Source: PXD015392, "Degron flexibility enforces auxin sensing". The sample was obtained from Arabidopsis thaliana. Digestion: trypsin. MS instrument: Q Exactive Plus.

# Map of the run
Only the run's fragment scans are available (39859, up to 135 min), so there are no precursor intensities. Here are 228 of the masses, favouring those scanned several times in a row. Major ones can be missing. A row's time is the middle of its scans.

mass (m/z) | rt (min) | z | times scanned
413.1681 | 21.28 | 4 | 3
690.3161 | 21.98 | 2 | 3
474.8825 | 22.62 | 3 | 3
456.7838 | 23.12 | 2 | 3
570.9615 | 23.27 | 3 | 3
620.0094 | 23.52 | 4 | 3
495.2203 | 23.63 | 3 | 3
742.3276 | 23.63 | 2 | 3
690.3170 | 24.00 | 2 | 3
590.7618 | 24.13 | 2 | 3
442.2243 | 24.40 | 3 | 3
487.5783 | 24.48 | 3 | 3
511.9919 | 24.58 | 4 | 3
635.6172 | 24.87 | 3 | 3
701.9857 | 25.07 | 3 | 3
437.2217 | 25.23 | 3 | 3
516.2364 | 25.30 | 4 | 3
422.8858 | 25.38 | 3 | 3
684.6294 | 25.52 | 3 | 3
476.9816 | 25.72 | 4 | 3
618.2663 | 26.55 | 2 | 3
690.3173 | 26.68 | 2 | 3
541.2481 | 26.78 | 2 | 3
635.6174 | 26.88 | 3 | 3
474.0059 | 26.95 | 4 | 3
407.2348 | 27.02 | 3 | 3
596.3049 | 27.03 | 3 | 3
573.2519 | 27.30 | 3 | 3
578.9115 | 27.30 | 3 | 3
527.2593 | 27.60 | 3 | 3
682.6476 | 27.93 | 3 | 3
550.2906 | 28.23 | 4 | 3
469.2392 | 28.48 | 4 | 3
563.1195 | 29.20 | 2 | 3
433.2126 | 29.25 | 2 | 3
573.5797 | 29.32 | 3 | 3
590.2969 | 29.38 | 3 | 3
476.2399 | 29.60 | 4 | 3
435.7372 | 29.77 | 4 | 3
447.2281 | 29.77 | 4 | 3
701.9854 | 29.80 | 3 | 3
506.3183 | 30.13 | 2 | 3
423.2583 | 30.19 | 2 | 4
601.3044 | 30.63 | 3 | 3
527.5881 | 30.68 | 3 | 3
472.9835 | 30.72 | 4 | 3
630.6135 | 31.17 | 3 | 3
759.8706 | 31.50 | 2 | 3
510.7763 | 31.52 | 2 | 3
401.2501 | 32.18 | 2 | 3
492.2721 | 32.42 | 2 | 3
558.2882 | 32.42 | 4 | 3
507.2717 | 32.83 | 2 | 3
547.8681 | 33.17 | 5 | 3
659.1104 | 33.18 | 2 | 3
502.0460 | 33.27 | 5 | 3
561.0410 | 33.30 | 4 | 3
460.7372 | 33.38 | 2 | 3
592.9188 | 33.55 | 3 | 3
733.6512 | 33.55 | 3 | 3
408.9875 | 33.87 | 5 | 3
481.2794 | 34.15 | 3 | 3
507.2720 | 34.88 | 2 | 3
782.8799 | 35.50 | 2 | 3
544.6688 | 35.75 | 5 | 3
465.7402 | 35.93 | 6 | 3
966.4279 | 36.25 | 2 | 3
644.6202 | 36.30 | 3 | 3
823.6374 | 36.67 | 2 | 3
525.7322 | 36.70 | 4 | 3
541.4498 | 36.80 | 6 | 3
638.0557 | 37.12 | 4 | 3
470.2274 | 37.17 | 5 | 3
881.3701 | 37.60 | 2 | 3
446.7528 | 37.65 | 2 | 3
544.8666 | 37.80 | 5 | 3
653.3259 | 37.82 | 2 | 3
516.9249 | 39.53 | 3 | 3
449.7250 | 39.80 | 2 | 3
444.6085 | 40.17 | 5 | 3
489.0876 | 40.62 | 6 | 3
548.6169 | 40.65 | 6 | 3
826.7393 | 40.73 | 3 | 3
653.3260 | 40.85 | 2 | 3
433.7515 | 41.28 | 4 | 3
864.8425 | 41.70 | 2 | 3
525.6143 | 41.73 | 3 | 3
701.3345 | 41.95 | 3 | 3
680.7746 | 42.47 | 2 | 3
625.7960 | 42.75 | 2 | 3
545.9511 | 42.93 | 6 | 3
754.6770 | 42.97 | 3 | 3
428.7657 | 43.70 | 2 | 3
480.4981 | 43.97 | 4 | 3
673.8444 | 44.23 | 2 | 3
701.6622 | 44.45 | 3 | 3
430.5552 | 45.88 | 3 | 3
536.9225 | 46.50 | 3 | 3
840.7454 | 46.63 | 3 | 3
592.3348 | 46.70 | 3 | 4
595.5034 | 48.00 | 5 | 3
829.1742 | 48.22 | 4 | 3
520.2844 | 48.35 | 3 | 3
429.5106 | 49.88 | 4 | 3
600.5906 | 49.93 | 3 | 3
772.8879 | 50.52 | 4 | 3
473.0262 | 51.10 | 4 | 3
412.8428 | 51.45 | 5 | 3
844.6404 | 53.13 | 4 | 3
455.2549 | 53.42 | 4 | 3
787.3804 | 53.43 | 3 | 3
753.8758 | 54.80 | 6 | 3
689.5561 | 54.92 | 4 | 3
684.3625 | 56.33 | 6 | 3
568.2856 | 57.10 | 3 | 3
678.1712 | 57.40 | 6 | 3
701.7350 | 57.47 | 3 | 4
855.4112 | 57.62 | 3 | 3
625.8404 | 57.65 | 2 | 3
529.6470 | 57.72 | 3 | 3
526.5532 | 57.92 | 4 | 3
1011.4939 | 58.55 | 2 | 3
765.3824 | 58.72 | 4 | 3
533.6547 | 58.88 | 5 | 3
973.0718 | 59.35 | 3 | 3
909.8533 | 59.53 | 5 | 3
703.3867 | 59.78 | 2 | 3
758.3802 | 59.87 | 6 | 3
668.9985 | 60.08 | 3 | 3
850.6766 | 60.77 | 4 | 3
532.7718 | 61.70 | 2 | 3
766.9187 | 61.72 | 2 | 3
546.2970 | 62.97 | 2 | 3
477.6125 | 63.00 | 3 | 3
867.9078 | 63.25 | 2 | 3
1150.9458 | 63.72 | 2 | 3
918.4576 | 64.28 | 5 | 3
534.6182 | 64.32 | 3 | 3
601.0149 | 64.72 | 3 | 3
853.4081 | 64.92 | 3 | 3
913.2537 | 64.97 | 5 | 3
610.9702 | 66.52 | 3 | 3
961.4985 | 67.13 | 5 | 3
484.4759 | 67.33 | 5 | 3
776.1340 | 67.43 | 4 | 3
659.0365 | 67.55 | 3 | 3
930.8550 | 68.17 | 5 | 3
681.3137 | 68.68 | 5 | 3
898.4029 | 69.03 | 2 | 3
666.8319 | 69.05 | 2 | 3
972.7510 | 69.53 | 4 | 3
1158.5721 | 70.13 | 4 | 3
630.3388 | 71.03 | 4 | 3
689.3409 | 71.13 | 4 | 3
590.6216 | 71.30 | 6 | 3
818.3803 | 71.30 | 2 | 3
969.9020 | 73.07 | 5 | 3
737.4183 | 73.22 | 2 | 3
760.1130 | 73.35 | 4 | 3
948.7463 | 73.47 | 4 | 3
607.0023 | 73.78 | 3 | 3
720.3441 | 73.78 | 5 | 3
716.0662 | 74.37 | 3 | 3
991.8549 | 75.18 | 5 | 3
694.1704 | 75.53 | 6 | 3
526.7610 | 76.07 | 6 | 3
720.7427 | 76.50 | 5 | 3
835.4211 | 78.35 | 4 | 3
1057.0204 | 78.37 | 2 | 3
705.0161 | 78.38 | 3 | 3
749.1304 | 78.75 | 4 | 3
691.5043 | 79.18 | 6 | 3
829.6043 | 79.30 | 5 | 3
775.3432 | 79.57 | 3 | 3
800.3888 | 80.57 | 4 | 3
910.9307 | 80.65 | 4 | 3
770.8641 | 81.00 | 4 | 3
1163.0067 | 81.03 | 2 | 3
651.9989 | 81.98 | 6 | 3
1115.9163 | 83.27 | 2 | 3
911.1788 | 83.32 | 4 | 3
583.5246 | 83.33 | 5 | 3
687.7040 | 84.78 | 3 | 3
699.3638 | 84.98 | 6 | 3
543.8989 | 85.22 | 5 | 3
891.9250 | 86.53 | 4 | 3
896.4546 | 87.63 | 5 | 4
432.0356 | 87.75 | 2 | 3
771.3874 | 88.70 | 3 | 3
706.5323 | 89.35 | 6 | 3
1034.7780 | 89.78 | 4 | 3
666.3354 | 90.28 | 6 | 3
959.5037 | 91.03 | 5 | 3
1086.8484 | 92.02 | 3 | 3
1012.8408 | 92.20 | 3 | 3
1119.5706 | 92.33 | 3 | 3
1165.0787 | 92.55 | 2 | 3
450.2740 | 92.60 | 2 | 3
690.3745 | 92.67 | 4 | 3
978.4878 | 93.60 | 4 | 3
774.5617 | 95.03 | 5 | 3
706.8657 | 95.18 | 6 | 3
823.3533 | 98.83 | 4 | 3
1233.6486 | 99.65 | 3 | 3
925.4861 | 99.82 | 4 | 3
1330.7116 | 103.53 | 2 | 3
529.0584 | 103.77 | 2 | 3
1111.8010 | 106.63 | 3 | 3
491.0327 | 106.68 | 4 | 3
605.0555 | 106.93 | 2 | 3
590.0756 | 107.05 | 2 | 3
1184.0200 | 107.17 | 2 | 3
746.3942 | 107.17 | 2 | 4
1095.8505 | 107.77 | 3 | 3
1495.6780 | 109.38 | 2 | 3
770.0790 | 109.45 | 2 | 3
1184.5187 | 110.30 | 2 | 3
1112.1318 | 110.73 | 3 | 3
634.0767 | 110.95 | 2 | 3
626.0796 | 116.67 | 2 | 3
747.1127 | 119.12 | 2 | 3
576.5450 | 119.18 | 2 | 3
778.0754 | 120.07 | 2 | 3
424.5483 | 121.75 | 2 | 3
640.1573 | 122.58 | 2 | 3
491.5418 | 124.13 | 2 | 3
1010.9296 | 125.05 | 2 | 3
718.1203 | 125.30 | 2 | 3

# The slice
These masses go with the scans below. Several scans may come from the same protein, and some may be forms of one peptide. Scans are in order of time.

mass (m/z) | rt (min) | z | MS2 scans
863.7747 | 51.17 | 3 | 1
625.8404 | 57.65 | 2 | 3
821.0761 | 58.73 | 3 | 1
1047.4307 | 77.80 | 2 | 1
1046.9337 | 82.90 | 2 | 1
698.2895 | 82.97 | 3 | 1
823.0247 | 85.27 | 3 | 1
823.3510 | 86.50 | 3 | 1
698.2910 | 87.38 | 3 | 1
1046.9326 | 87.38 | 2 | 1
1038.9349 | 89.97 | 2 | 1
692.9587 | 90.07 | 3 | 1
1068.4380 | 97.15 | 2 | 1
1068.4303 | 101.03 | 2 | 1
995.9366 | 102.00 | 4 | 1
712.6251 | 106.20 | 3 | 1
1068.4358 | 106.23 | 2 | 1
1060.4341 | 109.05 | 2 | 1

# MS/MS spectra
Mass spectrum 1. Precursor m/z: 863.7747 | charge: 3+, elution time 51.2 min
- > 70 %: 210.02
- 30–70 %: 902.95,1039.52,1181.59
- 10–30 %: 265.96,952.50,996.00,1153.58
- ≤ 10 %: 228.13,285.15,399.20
Assignment: [Carbamyl]-AIGGGLSSVGGGSSTIKYTTTSSSSRK
Match probability: 35%
Other possibilities: n/a
Protein: Keratin, type II cytoskeletal 6A (KRT6A, P02538, Homo sapiens) (or a close relative), a common contaminant, if the peptide is right
Fragment annotation:
| m/z | ion |
|---|---|
| 902.95 | y18++ |
| 996.00 | y20++ +SV |
| 1039.52 | y21++ +S |
| 1181.59 | y25++ |
| 228.13 | b2 +[Carbamyl]-AI |
| 285.15 | b3 +G |
| 399.20 | b5 +GG |

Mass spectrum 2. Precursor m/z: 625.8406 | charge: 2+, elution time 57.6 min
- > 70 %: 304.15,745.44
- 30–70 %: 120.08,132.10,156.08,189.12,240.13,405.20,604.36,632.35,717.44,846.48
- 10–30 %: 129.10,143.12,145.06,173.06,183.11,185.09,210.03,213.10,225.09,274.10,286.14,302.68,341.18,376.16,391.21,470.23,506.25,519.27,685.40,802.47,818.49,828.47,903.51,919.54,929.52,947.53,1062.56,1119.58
Assignment: FSRQIITTN[Deamidated]GL
Match probability: 99%
Other possibilities: n/a
Protein: Protein TRANSPORT INHIBITOR RESPONSE 1 (TIR1, Q570C0)
Fragment annotation:
| m/z | ion |
|---|---|
| 132.10 | y1 +L |
| 189.12 | y2 +G |
| 304.15 | y3 +N[Deamidated] |
| 405.20 | y4 +T |
| 506.25 | y5 +T |
| 391.21 | b3 +FSR |
| 519.27 | b4 +Q |
| 632.35 | b5 +I |
| 745.44 | b6 +I |
| 846.48 | b7 +T |
| 947.53 | b8 +T |
| 1062.56 | b9 +N[Deamidated] |
| 1119.58 | b10 +G |
| 286.14 | y3-H2O |
| 828.47 | b7-H2O |
| 929.52 | b8-H2O |
| 604.36 | a5 |
| 717.44 | a6 |
| 818.49 | a7 |
| 919.54 | a8 |
| 145.06 | int. N[Deamidated]G-CO |
| 173.06 | int. N[Deamidated]G |
| 274.10 | int. TN[Deamidated]G |
| 120.08 | imm. F |

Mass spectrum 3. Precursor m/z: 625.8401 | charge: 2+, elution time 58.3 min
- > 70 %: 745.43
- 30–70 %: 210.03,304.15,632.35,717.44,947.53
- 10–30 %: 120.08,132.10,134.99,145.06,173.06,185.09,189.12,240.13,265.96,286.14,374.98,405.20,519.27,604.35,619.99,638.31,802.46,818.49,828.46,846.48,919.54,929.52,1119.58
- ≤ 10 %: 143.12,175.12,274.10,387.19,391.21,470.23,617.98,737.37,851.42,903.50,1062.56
Same precursor as scan 2. Recurring here: scan 2's b7, b8, b9, b10, y1, y2, y3 and y4.
Assignment: FSRQIITTN[Deamidated]GL
Match probability: 99%
Other possibilities: n/a
Protein: Protein TRANSPORT INHIBITOR RESPONSE 1 (TIR1, Q570C0)
Fragment annotation:
| m/z | ion |
|---|---|
| 132.10 | y1 +L |
| 189.12 | y2 +G |
| 304.15 | y3 +N[Deamidated] |
| 405.20 | y4 +T |
| 391.21 | b3 +FSR |
| 519.27 | b4 +Q |
| 632.35 | b5 +I |
| 745.43 | b6 +I |
| 846.48 | b7 +T |
| 947.53 | b8 +T |
| 1062.56 | b9 +N[Deamidated] |
| 1119.58 | b10 +G |
| 286.14 | y3-H2O |
| 387.19 | y4-H2O |
| 828.46 | b7-H2O |
| 929.52 | b8-H2O |
| 604.35 | a5 |
| 717.44 | a6 |
| 818.49 | a7 |
| 919.54 | a8 |
| 145.06 | int. N[Deamidated]G-CO |
| 173.06 | int. N[Deamidated]G |
| 274.10 | int. TN[Deamidated]G |
| 120.08 | imm. F |

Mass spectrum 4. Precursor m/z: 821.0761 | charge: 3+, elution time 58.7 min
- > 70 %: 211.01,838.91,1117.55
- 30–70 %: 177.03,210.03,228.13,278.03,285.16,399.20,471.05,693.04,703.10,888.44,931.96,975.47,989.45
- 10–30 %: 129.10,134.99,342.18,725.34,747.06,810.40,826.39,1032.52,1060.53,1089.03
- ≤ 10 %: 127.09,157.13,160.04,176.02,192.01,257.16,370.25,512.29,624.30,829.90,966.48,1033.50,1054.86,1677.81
Assignment: [Carbamyl]-AIGGGLSSVGGGSSTIKYTTTSSSSR
Match probability: 85%
Other possibilities: n/a
Protein: Keratin, type II cytoskeletal 6A (KRT6A, P02538, Homo sapiens) (or a close relative), a common contaminant
Fragment annotation:
| m/z | ion |
|---|---|
| 624.30 | y6 |
| 725.34 | y7 +T |
| 826.39 | y8 +T |
| 989.45 | y9 +Y |
| 1117.55 | y10 +K |
| 810.40 | y16++ |
| 838.91 | y17++ +G |
| 888.44 | y18++ +V |
| 931.96 | y19++ +S |
| 975.47 | y20++ +S |
| 1060.53 | y22++ +GL |
| 1089.03 | y23++ +G |
| 228.13 | b2 +[Carbamyl]-AI |
| 285.16 | b3 +G |
| 342.18 | b4 +G |
| 399.20 | b5 +G |
| 512.29 | b6 +L |
| 829.90 | y17-H2O++ |
| 966.48 | y20-H2O++ |
| 257.16 | a3 |

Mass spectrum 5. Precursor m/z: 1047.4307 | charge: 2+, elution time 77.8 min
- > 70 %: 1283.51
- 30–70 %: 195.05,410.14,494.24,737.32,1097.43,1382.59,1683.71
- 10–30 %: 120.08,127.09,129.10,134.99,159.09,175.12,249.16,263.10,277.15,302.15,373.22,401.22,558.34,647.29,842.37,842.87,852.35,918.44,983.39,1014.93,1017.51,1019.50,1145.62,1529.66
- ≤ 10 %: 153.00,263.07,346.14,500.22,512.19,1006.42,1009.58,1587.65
Assignment: FDM[Oxidation]PGFVWNMDQDSTMR selected as M+1
Match probability: 99%
Other possibilities: n/a
Protein: Protein TRANSPORT INHIBITOR RESPONSE 1 (TIR1, Q570C0)
Fragment annotation:
| m/z | ion |
|---|---|
| 175.12 | y1 +R |
| 494.24 | y4 +STM |
| 737.32 | y6 +QD |
| 852.35 | y7 +D |
| 983.39 | y8 +M |
| 1097.43 | y9 +N |
| 1283.51 | y10 +W |
| 1382.59 | y11 +V |
| 1529.66 | y12 +F |
| 1683.71 | y14 +PG |
| 842.37 | y14++ |
| 263.10 | b2 +FD |
| 410.14 | b3 +M[Oxidation] |
| 346.14 | b3-CH4SO |
| 500.22 | b5-CH4SO |
| 647.29 | b6-CH4SO |
| 1014.93 | p-CH4SO++ |
| 263.07 | int. DM[Oxidation] |
| 302.15 | int. PGF |
| 401.22 | int. PGFV |
| 120.08 | imm. F |
| 159.09 | imm. W |
| 842.87 | y14++ iso1 |

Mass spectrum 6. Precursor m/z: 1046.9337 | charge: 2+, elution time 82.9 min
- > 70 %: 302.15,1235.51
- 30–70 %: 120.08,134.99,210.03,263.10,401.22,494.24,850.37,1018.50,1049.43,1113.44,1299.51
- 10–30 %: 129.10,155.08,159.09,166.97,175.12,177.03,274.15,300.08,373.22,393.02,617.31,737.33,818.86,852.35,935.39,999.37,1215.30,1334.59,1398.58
Assignment: FDMPGFVWNM[Oxidation]DQDSTMR
Match probability: 99%
Other possibilities: n/a
Protein: Protein TRANSPORT INHIBITOR RESPONSE 1 (TIR1, Q570C0)
Fragment annotation:
| m/z | ion |
|---|---|
| 175.12 | y1 +R |
| 494.24 | y4 +STM |
| 737.33 | y6 +QD |
| 852.35 | y7 +D |
| 999.37 | y8 +M[Oxidation] |
| 1113.44 | y9 +N |
| 1299.51 | y10 +W |
| 1398.58 | y11 +V |
| 850.37 | y14++ +PGF |
| 263.10 | b2 +FD |
| 935.39 | y8-CH4SO |
| 1049.43 | y9-CH4SO |
| 1235.51 | y10-CH4SO |
| 302.15 | int. PGF |
| 401.22 | int. PGFV |
| 120.08 | imm. F |
| 159.09 | imm. W |

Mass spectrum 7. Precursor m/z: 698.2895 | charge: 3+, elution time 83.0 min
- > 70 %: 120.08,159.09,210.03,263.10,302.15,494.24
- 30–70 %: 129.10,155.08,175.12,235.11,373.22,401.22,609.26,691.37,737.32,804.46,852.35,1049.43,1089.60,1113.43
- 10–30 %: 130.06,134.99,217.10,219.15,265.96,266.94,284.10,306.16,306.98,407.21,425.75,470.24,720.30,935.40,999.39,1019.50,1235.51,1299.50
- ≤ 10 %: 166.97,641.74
Same neutral mass as scan 6, at another charge and at about the same time. Recurring here: that scan's b2, y1, y4, y6, y7, y8, y9 and y10.
Assignment: FDMPGFVWNM[Oxidation]DQDSTMR
Match probability: 99%
Other possibilities: n/a
Protein: Protein TRANSPORT INHIBITOR RESPONSE 1 (TIR1, Q570C0)
Fragment annotation:
| m/z | ion |
|---|---|
| 175.12 | y1 +R |
| 306.16 | y2 +M |
| 407.21 | y3 +T |
| 494.24 | y4 +S |
| 609.26 | y5 +D |
| 737.32 | y6 +Q |
| 852.35 | y7 +D |
| 999.39 | y8 +M[Oxidation] |
| 1113.43 | y9 +N |
| 1299.50 | y10 +W |
| 263.10 | b2 +FD |
| 720.30 | y6-NH3 |
| 1049.43 | y9-CH4SO |
| 1235.51 | y10-CH4SO |
| 641.74 | y10-NH3++ |
| 235.11 | a2 |
| 155.08 | int. PG |
| 302.15 | int. PGF |
| 401.22 | int. PGFV |
| 120.08 | imm. F |
| 159.09 | imm. W |

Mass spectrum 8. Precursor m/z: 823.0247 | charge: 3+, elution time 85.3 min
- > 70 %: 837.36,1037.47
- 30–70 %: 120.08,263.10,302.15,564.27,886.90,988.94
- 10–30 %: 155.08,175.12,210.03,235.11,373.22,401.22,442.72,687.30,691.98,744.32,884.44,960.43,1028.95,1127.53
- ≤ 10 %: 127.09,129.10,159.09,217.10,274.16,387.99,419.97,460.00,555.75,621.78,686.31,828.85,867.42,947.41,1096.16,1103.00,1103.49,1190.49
Compared with scan 6, the neutral mass is about 374.20 Da heavier. Recurring here: that scan's b2 and y1. Moved by the same mass, divided by the ion's charge: that scan's y14++ to 1037.47 (y17++ here).
Assignment: FDMPGFVWNMDQDSTMRFSR
Match probability: 99%
Other possibilities: n/a
Protein: Protein TRANSPORT INHIBITOR RESPONSE 1 (TIR1, Q570C0)
Fragment annotation:
| m/z | ion |
|---|---|
| 175.12 | y1 +R |
| 884.44 | y7 |
| 442.72 | y7++ |
| 1127.53 | y9 +QD |
| 564.27 | y9++ |
| 621.78 | y10++ +D |
| 687.30 | y11++ +M |
| 744.32 | y12++ +N |
| 837.36 | y13++ +W |
| 886.90 | y14++ +V |
| 960.43 | y15++ +F |
| 988.94 | y16++ +G |
| 1037.47 | y17++ +P |
| 691.98 | y17+++ |
| 1103.00 | y18++ +M |
| 263.10 | b2 +FD |
| 274.16 | y4-H2O++ |
| 867.42 | y7-NH3 |
| 555.75 | y9-NH3++ |
| 828.85 | y13-NH3++ |
| 1028.95 | y17-NH3++ |
| 235.11 | a2 |
| 127.09 | int. PG-CO |
| 155.08 | int. PG |
| 302.15 | int. PGF |
| 401.22 | int. PGFV |
| 120.08 | imm. F |
| 159.09 | imm. W |
| 1103.49 | y18++ iso1 |

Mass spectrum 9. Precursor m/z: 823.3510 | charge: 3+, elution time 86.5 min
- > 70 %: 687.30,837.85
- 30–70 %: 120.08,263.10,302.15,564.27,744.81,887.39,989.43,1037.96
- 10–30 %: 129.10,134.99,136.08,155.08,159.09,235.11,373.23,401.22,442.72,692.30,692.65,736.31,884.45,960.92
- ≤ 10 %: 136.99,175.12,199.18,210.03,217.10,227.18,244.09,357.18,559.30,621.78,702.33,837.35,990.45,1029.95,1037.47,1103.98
Compared with scan 8, the neutral mass is about 0.98 Da heavier. Recurring here: that scan's b2, y1, y7, y7++, y9++, y10++ and y11++. Moved by the same mass, divided by the ion's charge: that scan's y12++ to 744.81, y13++ to 837.85, y14++ to 887.39, y15++ to 960.92, y16++ to 989.43.
Assignment: FDMPGFVWN[Deamidated]MDQDSTMRFSR
Match probability: 99%
Other possibilities: n/a
Protein: Protein TRANSPORT INHIBITOR RESPONSE 1 (TIR1, Q570C0)
Fragment annotation:
| m/z | ion |
|---|---|
| 175.12 | y1 +R |
| 884.45 | y7 |
| 442.72 | y7++ |
| 564.27 | y9++ +QD |
| 621.78 | y10++ +D |
| 687.30 | y11++ +M |
| 744.81 | y12++ +N[Deamidated] |
| 837.85 | y13++ +W |
| 887.39 | y14++ +V |
| 960.92 | y15++ +F |
| 989.43 | y16++ +G |
| 1037.96 | y17++ +P |
| 263.10 | b2 +FD |
| 736.31 | y12-NH3++ |
| 235.11 | a2 |
| 155.08 | int. PG |
| 244.09 | int. DQ |
| 302.15 | int. PGF |
| 401.22 | int. PGFV |
| 702.33 | int. PGFVWN[Deamidated] |
| 120.08 | imm. F |
| 159.09 | imm. W |

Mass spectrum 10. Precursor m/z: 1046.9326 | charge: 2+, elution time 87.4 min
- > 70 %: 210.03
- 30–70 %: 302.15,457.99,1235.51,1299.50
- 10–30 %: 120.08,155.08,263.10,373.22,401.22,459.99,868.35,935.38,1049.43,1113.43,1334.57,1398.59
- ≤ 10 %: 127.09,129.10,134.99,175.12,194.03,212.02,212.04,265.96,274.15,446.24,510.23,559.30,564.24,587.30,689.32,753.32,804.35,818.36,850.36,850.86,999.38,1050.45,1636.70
The same precursor as scan 6, but 4 min later. A modification may sit on another residue here, which would move the fragments between the two sites. Recurring here: scan 6's b2, y1, y8, y9, y10, y11 and y14++.
Assignment: FDMPGFVWNMDQDSTM[Oxidation]R
Match probability: 99%
Other possibilities: n/a
Protein: Protein TRANSPORT INHIBITOR RESPONSE 1 (TIR1, Q570C0)
Fragment annotation:
| m/z | ion |
|---|---|
| 175.12 | y1 +R |
| 510.23 | y4 +STM[Oxidation] |
| 753.32 | y6 +QD |
| 868.35 | y7 +D |
| 999.38 | y8 +M |
| 1113.43 | y9 +N |
| 1299.50 | y10 +W |
| 1398.59 | y11 +V |
| 850.36 | y14++ +PGF |
| 263.10 | b2 +FD |
| 446.24 | y4-CH4SO |
| 689.32 | y6-CH4SO |
| 804.35 | y7-CH4SO |
| 935.38 | y8-CH4SO |
| 1049.43 | y9-CH4SO |
| 1235.51 | y10-CH4SO |
| 818.36 | y14-CH4SO++ |
| 302.15 | int. PGF |
| 401.22 | int. PGFV |
| 587.30 | int. PGFVW |
| 120.08 | imm. F |
| 850.86 | y14++ iso1 |

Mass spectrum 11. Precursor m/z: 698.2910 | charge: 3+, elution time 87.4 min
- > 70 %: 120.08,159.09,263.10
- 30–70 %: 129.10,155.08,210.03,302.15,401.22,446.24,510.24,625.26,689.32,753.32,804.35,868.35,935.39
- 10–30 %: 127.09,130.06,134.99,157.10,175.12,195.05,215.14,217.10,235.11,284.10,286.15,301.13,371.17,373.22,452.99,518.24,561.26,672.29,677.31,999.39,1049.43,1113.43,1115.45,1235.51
Same neutral mass as scan 10, in a different charge state and at about the same time. The peaks in common include scan 10's b2, y1, y4, y6, y7, y8 and y9.
Assignment: FDMPGFVWNMDQDSTM[Oxidation]R
Match probability: 99%
Other possibilities: n/a
Protein: Protein TRANSPORT INHIBITOR RESPONSE 1 (TIR1, Q570C0)
Fragment annotation:
| m/z | ion |
|---|---|
| 175.12 | y1 +R |
| 510.24 | y4 +STM[Oxidation] |
| 625.26 | y5 +D |
| 753.32 | y6 +Q |
| 868.35 | y7 +D |
| 999.39 | y8 +M |
| 1113.43 | y9 +N |
| 263.10 | b2 +FD |
| 446.24 | y4-CH4SO |
| 561.26 | y5-CH4SO |
| 689.32 | y6-CH4SO |
| 804.35 | y7-CH4SO |
| 935.39 | y8-CH4SO |
| 1049.43 | y9-CH4SO |
| 1235.51 | y10-CH4SO |
| 235.11 | a2 |
| 127.09 | int. PG-CO |
| 155.08 | int. PG |
| 286.15 | int. VW |
| 301.13 | int. WN |
| 302.15 | int. PGF |
| 401.22 | int. PGFV |
| 120.08 | imm. F |
| 159.09 | imm. W |

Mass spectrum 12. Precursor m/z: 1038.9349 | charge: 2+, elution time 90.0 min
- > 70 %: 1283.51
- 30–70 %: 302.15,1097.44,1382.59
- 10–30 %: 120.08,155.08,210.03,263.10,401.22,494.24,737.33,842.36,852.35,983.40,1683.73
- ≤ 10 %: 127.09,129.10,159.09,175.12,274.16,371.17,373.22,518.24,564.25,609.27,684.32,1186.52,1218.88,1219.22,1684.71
Compared with scan 7, the neutral mass is about 15.99 Da lighter. The peaks in common include that scan's b2, y1, y4, y5, y6 and y7. Shifted by that mass: that scan's y8 to 983.40, y9 to 1097.44, y10 to 1283.51.
Assignment: FDMPGFVWNMDQDSTMR
Match probability: 99%
Other possibilities: n/a
Protein: Protein TRANSPORT INHIBITOR RESPONSE 1 (TIR1, Q570C0)
Fragment annotation:
| m/z | ion |
|---|---|
| 175.12 | y1 +R |
| 494.24 | y4 +STM |
| 609.27 | y5 +D |
| 737.33 | y6 +Q |
| 852.35 | y7 +D |
| 983.40 | y8 +M |
| 1097.44 | y9 +N |
| 1283.51 | y10 +W |
| 1382.59 | y11 +V |
| 1683.73 | y14 +PGF |
| 842.36 | y14++ |
| 263.10 | b2 +FD |
| 127.09 | int. PG-CO |
| 155.08 | int. PG |
| 302.15 | int. PGF |
| 401.22 | int. PGFV |
| 120.08 | imm. F |
| 159.09 | imm. W |

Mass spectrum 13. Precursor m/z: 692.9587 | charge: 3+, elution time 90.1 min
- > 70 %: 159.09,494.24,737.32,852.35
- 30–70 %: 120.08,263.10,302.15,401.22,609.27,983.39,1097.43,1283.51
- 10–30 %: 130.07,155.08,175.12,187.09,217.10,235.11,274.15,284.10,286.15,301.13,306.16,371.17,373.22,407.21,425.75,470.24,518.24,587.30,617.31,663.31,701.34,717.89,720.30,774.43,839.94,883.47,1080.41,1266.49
The same neutral mass as scan 12, at another charge and at about the same time. The peaks in common include that scan's y1, y4, y5, y6, y7, y8, y9 and y10.
Assignment: FDMPGFVWNMDQDSTMR
Match probability: 99%
Other possibilities: n/a
Protein: Protein TRANSPORT INHIBITOR RESPONSE 1 (TIR1, Q570C0)
Fragment annotation:
| m/z | ion |
|---|---|
| 175.12 | y1 +R |
| 306.16 | y2 +M |
| 407.21 | y3 +T |
| 494.24 | y4 +S |
| 609.27 | y5 +D |
| 737.32 | y6 +Q |
| 852.35 | y7 +D |
| 983.39 | y8 +M |
| 1097.43 | y9 +N |
| 1283.51 | y10 +W |
| 263.10 | b2 +FD |
| 720.30 | y6-NH3 |
| 1080.41 | y9-NH3 |
| 1266.49 | y10-NH3 |
| 235.11 | a2 |
| 155.08 | int. PG |
| 286.15 | int. VW |
| 301.13 | int. WN |
| 302.15 | int. PGF |
| 401.22 | int. PGFV |
| 587.30 | int. PGFVW |
| 701.34 | int. PGFVWN |
| 120.08 | imm. F |
| 159.09 | imm. W |

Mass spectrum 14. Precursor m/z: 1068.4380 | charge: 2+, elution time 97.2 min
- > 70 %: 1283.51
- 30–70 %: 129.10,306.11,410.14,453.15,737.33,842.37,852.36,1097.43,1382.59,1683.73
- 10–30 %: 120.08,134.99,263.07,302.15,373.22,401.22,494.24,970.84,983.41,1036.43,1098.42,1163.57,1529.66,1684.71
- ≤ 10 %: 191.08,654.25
Relative to scan 6, the neutral mass is about 43.01 Da heavier. The peaks in common include that scan's y4, y6 and y7. Shifted by that mass: scan 6's b2 to 306.11.
Assignment: [Carbamyl]-FDM[Oxidation]PGFVWNMDQDSTMR
Match probability: 90%
Other possibilities: n/a
Protein: Protein TRANSPORT INHIBITOR RESPONSE 1 (TIR1, Q570C0)
Fragment annotation:
| m/z | ion |
|---|---|
| 494.24 | y4 |
| 737.33 | y6 +QD |
| 852.36 | y7 +D |
| 1097.43 | y9 +NM |
| 1283.51 | y10 +W |
| 1382.59 | y11 +V |
| 1529.66 | y12 +F |
| 1683.73 | y14 +PG |
| 842.37 | y14++ |
| 191.08 | b1 +[Carbamyl]-F |
| 306.11 | b2 +D |
| 453.15 | b3 +M[Oxidation] |
| 1036.43 | p-CH4SO++ |
| 263.07 | int. DM[Oxidation] |
| 302.15 | int. PGF |
| 401.22 | int. PGFV |
| 120.08 | imm. F |

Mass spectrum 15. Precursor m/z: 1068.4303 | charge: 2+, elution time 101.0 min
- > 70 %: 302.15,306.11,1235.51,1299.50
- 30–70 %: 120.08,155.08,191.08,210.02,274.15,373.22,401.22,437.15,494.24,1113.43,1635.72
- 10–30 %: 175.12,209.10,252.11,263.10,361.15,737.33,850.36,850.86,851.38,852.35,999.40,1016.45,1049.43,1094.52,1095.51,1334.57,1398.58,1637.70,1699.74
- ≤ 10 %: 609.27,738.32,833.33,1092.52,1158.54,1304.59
Same precursor as scan 14, but 4 min later. A modification may sit on another residue here, which would move the fragments between the two sites. Recurring here: that scan's b1, b2, y4, y6 and y7.
Assignment: [Carbamyl]-FDMPGFVWNM[Oxidation]DQDSTMR
Match probability: 85%
Other possibilities: n/a
Protein: Protein TRANSPORT INHIBITOR RESPONSE 1 (TIR1, Q570C0)
Fragment annotation:
| m/z | ion |
|---|---|
| 175.12 | y1 +R |
| 494.24 | y4 +STM |
| 609.27 | y5 +D |
| 737.33 | y6 +Q |
| 852.35 | y7 +D |
| 999.40 | y8 +M[Oxidation] |
| 1113.43 | y9 +N |
| 1299.50 | y10 +W |
| 1398.58 | y11 +V |
| 1699.74 | y14 +PGF |
| 850.36 | y14++ |
| 191.08 | b1 +[Carbamyl]-F |
| 306.11 | b2 +D |
| 437.15 | b3 +M |
| 1049.43 | y9-CH4SO |
| 1235.51 | y10-CH4SO |
| 1334.57 | y11-CH4SO |
| 1635.72 | y14-CH4SO |
| 155.08 | int. PG |
| 302.15 | int. PGF |
| 401.22 | int. PGFV |
| 120.08 | imm. F |

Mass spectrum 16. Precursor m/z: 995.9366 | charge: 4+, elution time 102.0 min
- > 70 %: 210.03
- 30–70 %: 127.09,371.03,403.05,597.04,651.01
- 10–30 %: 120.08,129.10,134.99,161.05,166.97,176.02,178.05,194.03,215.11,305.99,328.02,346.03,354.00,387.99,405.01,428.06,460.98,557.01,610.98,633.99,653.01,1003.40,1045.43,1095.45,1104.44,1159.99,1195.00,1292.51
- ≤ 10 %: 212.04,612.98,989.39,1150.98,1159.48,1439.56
Assignment: unidentified

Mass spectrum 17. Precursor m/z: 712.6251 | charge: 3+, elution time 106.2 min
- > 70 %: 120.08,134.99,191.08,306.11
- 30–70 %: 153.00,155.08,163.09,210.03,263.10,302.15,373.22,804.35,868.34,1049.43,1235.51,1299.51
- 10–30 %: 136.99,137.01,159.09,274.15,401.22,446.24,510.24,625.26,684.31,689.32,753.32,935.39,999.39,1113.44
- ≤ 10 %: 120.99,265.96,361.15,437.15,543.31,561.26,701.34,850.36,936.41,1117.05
Same neutral mass as scan 15, in a different charge state, but 5 min later. A modification may sit on another residue here, which would move the fragments between the two sites. The peaks in common include that scan's b1, b2, b3, y8, y9, y10 and y14++.
Assignment: [Carbamyl]-FDMPGFVWNMDQDSTM[Oxidation]R
Match probability: 90%
Other possibilities: n/a
Protein: Protein TRANSPORT INHIBITOR RESPONSE 1 (TIR1, Q570C0)
Fragment annotation:
| m/z | ion |
|---|---|
| 510.24 | y4 |
| 625.26 | y5 +D |
| 753.32 | y6 +Q |
| 868.34 | y7 +D |
| 999.39 | y8 +M |
| 1113.44 | y9 +N |
| 1299.51 | y10 +W |
| 850.36 | y14++ |
| 191.08 | b1 +[Carbamyl]-F |
| 306.11 | b2 +D |
| 437.15 | b3 +M |
| 446.24 | y4-CH4SO |
| 561.26 | y5-CH4SO |
| 689.32 | y6-CH4SO |
| 804.35 | y7-CH4SO |
| 935.39 | y8-CH4SO |
| 1049.43 | y9-CH4SO |
| 1235.51 | y10-CH4SO |
| 163.09 | a1 |
| 155.08 | int. PG |
| 302.15 | int. PGF |
| 401.22 | int. PGFV |
| 701.34 | int. PGFVWN |
| 120.08 | imm. F |
| 159.09 | imm. W |

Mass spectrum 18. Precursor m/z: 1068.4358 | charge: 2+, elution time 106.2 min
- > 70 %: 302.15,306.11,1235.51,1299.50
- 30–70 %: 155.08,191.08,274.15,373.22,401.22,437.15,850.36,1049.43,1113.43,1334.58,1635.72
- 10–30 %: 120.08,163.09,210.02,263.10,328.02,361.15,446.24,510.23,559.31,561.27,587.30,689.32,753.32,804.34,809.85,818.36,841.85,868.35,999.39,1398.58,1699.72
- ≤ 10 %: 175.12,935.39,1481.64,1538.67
Same neutral mass as scan 17, at another charge and at about the same time. Shared peaks include that scan's b3, y4, y6, y7, y8, y9, y10 and y14++.
Assignment: [Carbamyl]-FDMPGFVWNMDQDSTM[Oxidation]R
Match probability: 85%
Other possibilities: n/a
Protein: Protein TRANSPORT INHIBITOR RESPONSE 1 (TIR1, Q570C0)
Fragment annotation:
| m/z | ion |
|---|---|
| 175.12 | y1 +R |
| 510.23 | y4 +STM[Oxidation] |
| 753.32 | y6 +QD |
| 868.35 | y7 +D |
| 999.39 | y8 +M |
| 1113.43 | y9 +N |
| 1299.50 | y10 +W |
| 1398.58 | y11 +V |
| 1699.72 | y14 +PGF |
| 850.36 | y14++ |
| 191.08 | b1 +[Carbamyl]-F |
| 306.11 | b2 +D |
| 437.15 | b3 +M |
| 446.24 | y4-CH4SO |
| 561.27 | y5-CH4SO |
| 689.32 | y6-CH4SO |
| 804.34 | y7-CH4SO |
| 935.39 | y8-CH4SO |
| 1049.43 | y9-CH4SO |
| 1235.51 | y10-CH4SO |
| 1334.58 | y11-CH4SO |
| 1481.64 | y12-CH4SO |
| 1538.67 | y13-CH4SO |
| 1635.72 | y14-CH4SO |
| 818.36 | y14-CH4SO++ |
| 841.85 | y14-NH3++ |
| 163.09 | a1 |
| 155.08 | int. PG |
| 302.15 | int. PGF |
| 401.22 | int. PGFV |
| 587.30 | int. PGFVW |
| 120.08 | imm. F |

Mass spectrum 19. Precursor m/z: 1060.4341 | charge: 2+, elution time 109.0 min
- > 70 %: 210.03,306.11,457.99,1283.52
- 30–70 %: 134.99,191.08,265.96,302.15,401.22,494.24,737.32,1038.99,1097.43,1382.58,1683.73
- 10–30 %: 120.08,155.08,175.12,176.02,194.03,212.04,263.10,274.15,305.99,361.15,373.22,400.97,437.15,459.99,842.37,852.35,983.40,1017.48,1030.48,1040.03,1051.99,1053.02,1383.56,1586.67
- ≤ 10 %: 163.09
Compared with scan 15, the neutral mass is about 15.99 Da lighter. Recurring here: that scan's b1, b2, b3, y1, y4, y6 and y7. Moved by the same mass: that scan's y8 to 983.40, y9 to 1097.43, y10 to 1283.52, y11 to 1382.58, y14 to 1683.73.
Assignment: [Carbamyl]-FDMPGFVWNMDQDSTMR
Match probability: 85%
Other possibilities: n/a
Protein: Protein TRANSPORT INHIBITOR RESPONSE 1 (TIR1, Q570C0)
Fragment annotation:
| m/z | ion |
|---|---|
| 175.12 | y1 +R |
| 494.24 | y4 +STM |
| 737.32 | y6 +QD |
| 852.35 | y7 +D |
| 983.40 | y8 +M |
| 1097.43 | y9 +N |
| 1283.52 | y10 +W |
| 1382.58 | y11 +V |
| 1586.67 | y13 +GF |
| 1683.73 | y14 +P |
| 842.37 | y14++ |
| 191.08 | b1 +[Carbamyl]-F |
| 306.11 | b2 +D |
| 437.15 | b3 +M |
| 163.09 | a1 |
| 155.08 | int. PG |
| 302.15 | int. PGF |
| 401.22 | int. PGFV |
| 120.08 | imm. F |

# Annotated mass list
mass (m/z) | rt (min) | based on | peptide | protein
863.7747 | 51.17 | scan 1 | [Carbamyl]-AIGGGLSSVGGGSSTIKYTTTSSSSRK (only a guess) | KRT6A of Homo sapiens (or a close relative), a contaminant, if the peptide is right
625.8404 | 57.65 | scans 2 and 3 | FSRQIITTN[Deamidated]GL | TIR1
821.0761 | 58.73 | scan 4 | [Carbamyl]-AIGGGLSSVGGGSSTIKYTTTSSSSR | KRT6A of Homo sapiens (or a close relative), a contaminant
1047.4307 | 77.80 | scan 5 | FDM[Oxidation]PGFVWNMDQDSTMR selected as M+1 | TIR1
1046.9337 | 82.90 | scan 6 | FDMPGFVWNM[Oxidation]DQDSTMR | TIR1
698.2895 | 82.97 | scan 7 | FDMPGFVWNM[Oxidation]DQDSTMR | TIR1
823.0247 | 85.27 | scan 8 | FDMPGFVWNMDQDSTMRFSR | TIR1
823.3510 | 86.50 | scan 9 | FDMPGFVWN[Deamidated]MDQDSTMRFSR | TIR1
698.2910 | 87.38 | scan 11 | FDMPGFVWNMDQDSTM[Oxidation]R | TIR1
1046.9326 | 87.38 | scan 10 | FDMPGFVWNMDQDSTM[Oxidation]R | TIR1
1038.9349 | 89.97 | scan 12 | FDMPGFVWNMDQDSTMR | TIR1
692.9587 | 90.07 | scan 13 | FDMPGFVWNMDQDSTMR | TIR1
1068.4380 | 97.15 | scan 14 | [Carbamyl]-FDM[Oxidation]PGFVWNMDQDSTMR | TIR1
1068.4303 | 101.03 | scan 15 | [Carbamyl]-FDMPGFVWNM[Oxidation]DQDSTMR | TIR1
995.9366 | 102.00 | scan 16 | unassigned | -
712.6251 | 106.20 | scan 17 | [Carbamyl]-FDMPGFVWNMDQDSTM[Oxidation]R | TIR1
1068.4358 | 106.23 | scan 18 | [Carbamyl]-FDMPGFVWNMDQDSTM[Oxidation]R | TIR1
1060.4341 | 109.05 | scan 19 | [Carbamyl]-FDMPGFVWNMDQDSTMR | TIR1

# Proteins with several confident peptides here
- Scans 2, 3, 5, 6, 7, 8, 9, 10, 11, 12, 13, 14, 15, 17, 18 and 19: 3 peptides of Protein TRANSPORT INHIBITOR RESPONSE 1 (TIR1, Q570C0). These scans cover residues 567-594 of its 594 residues.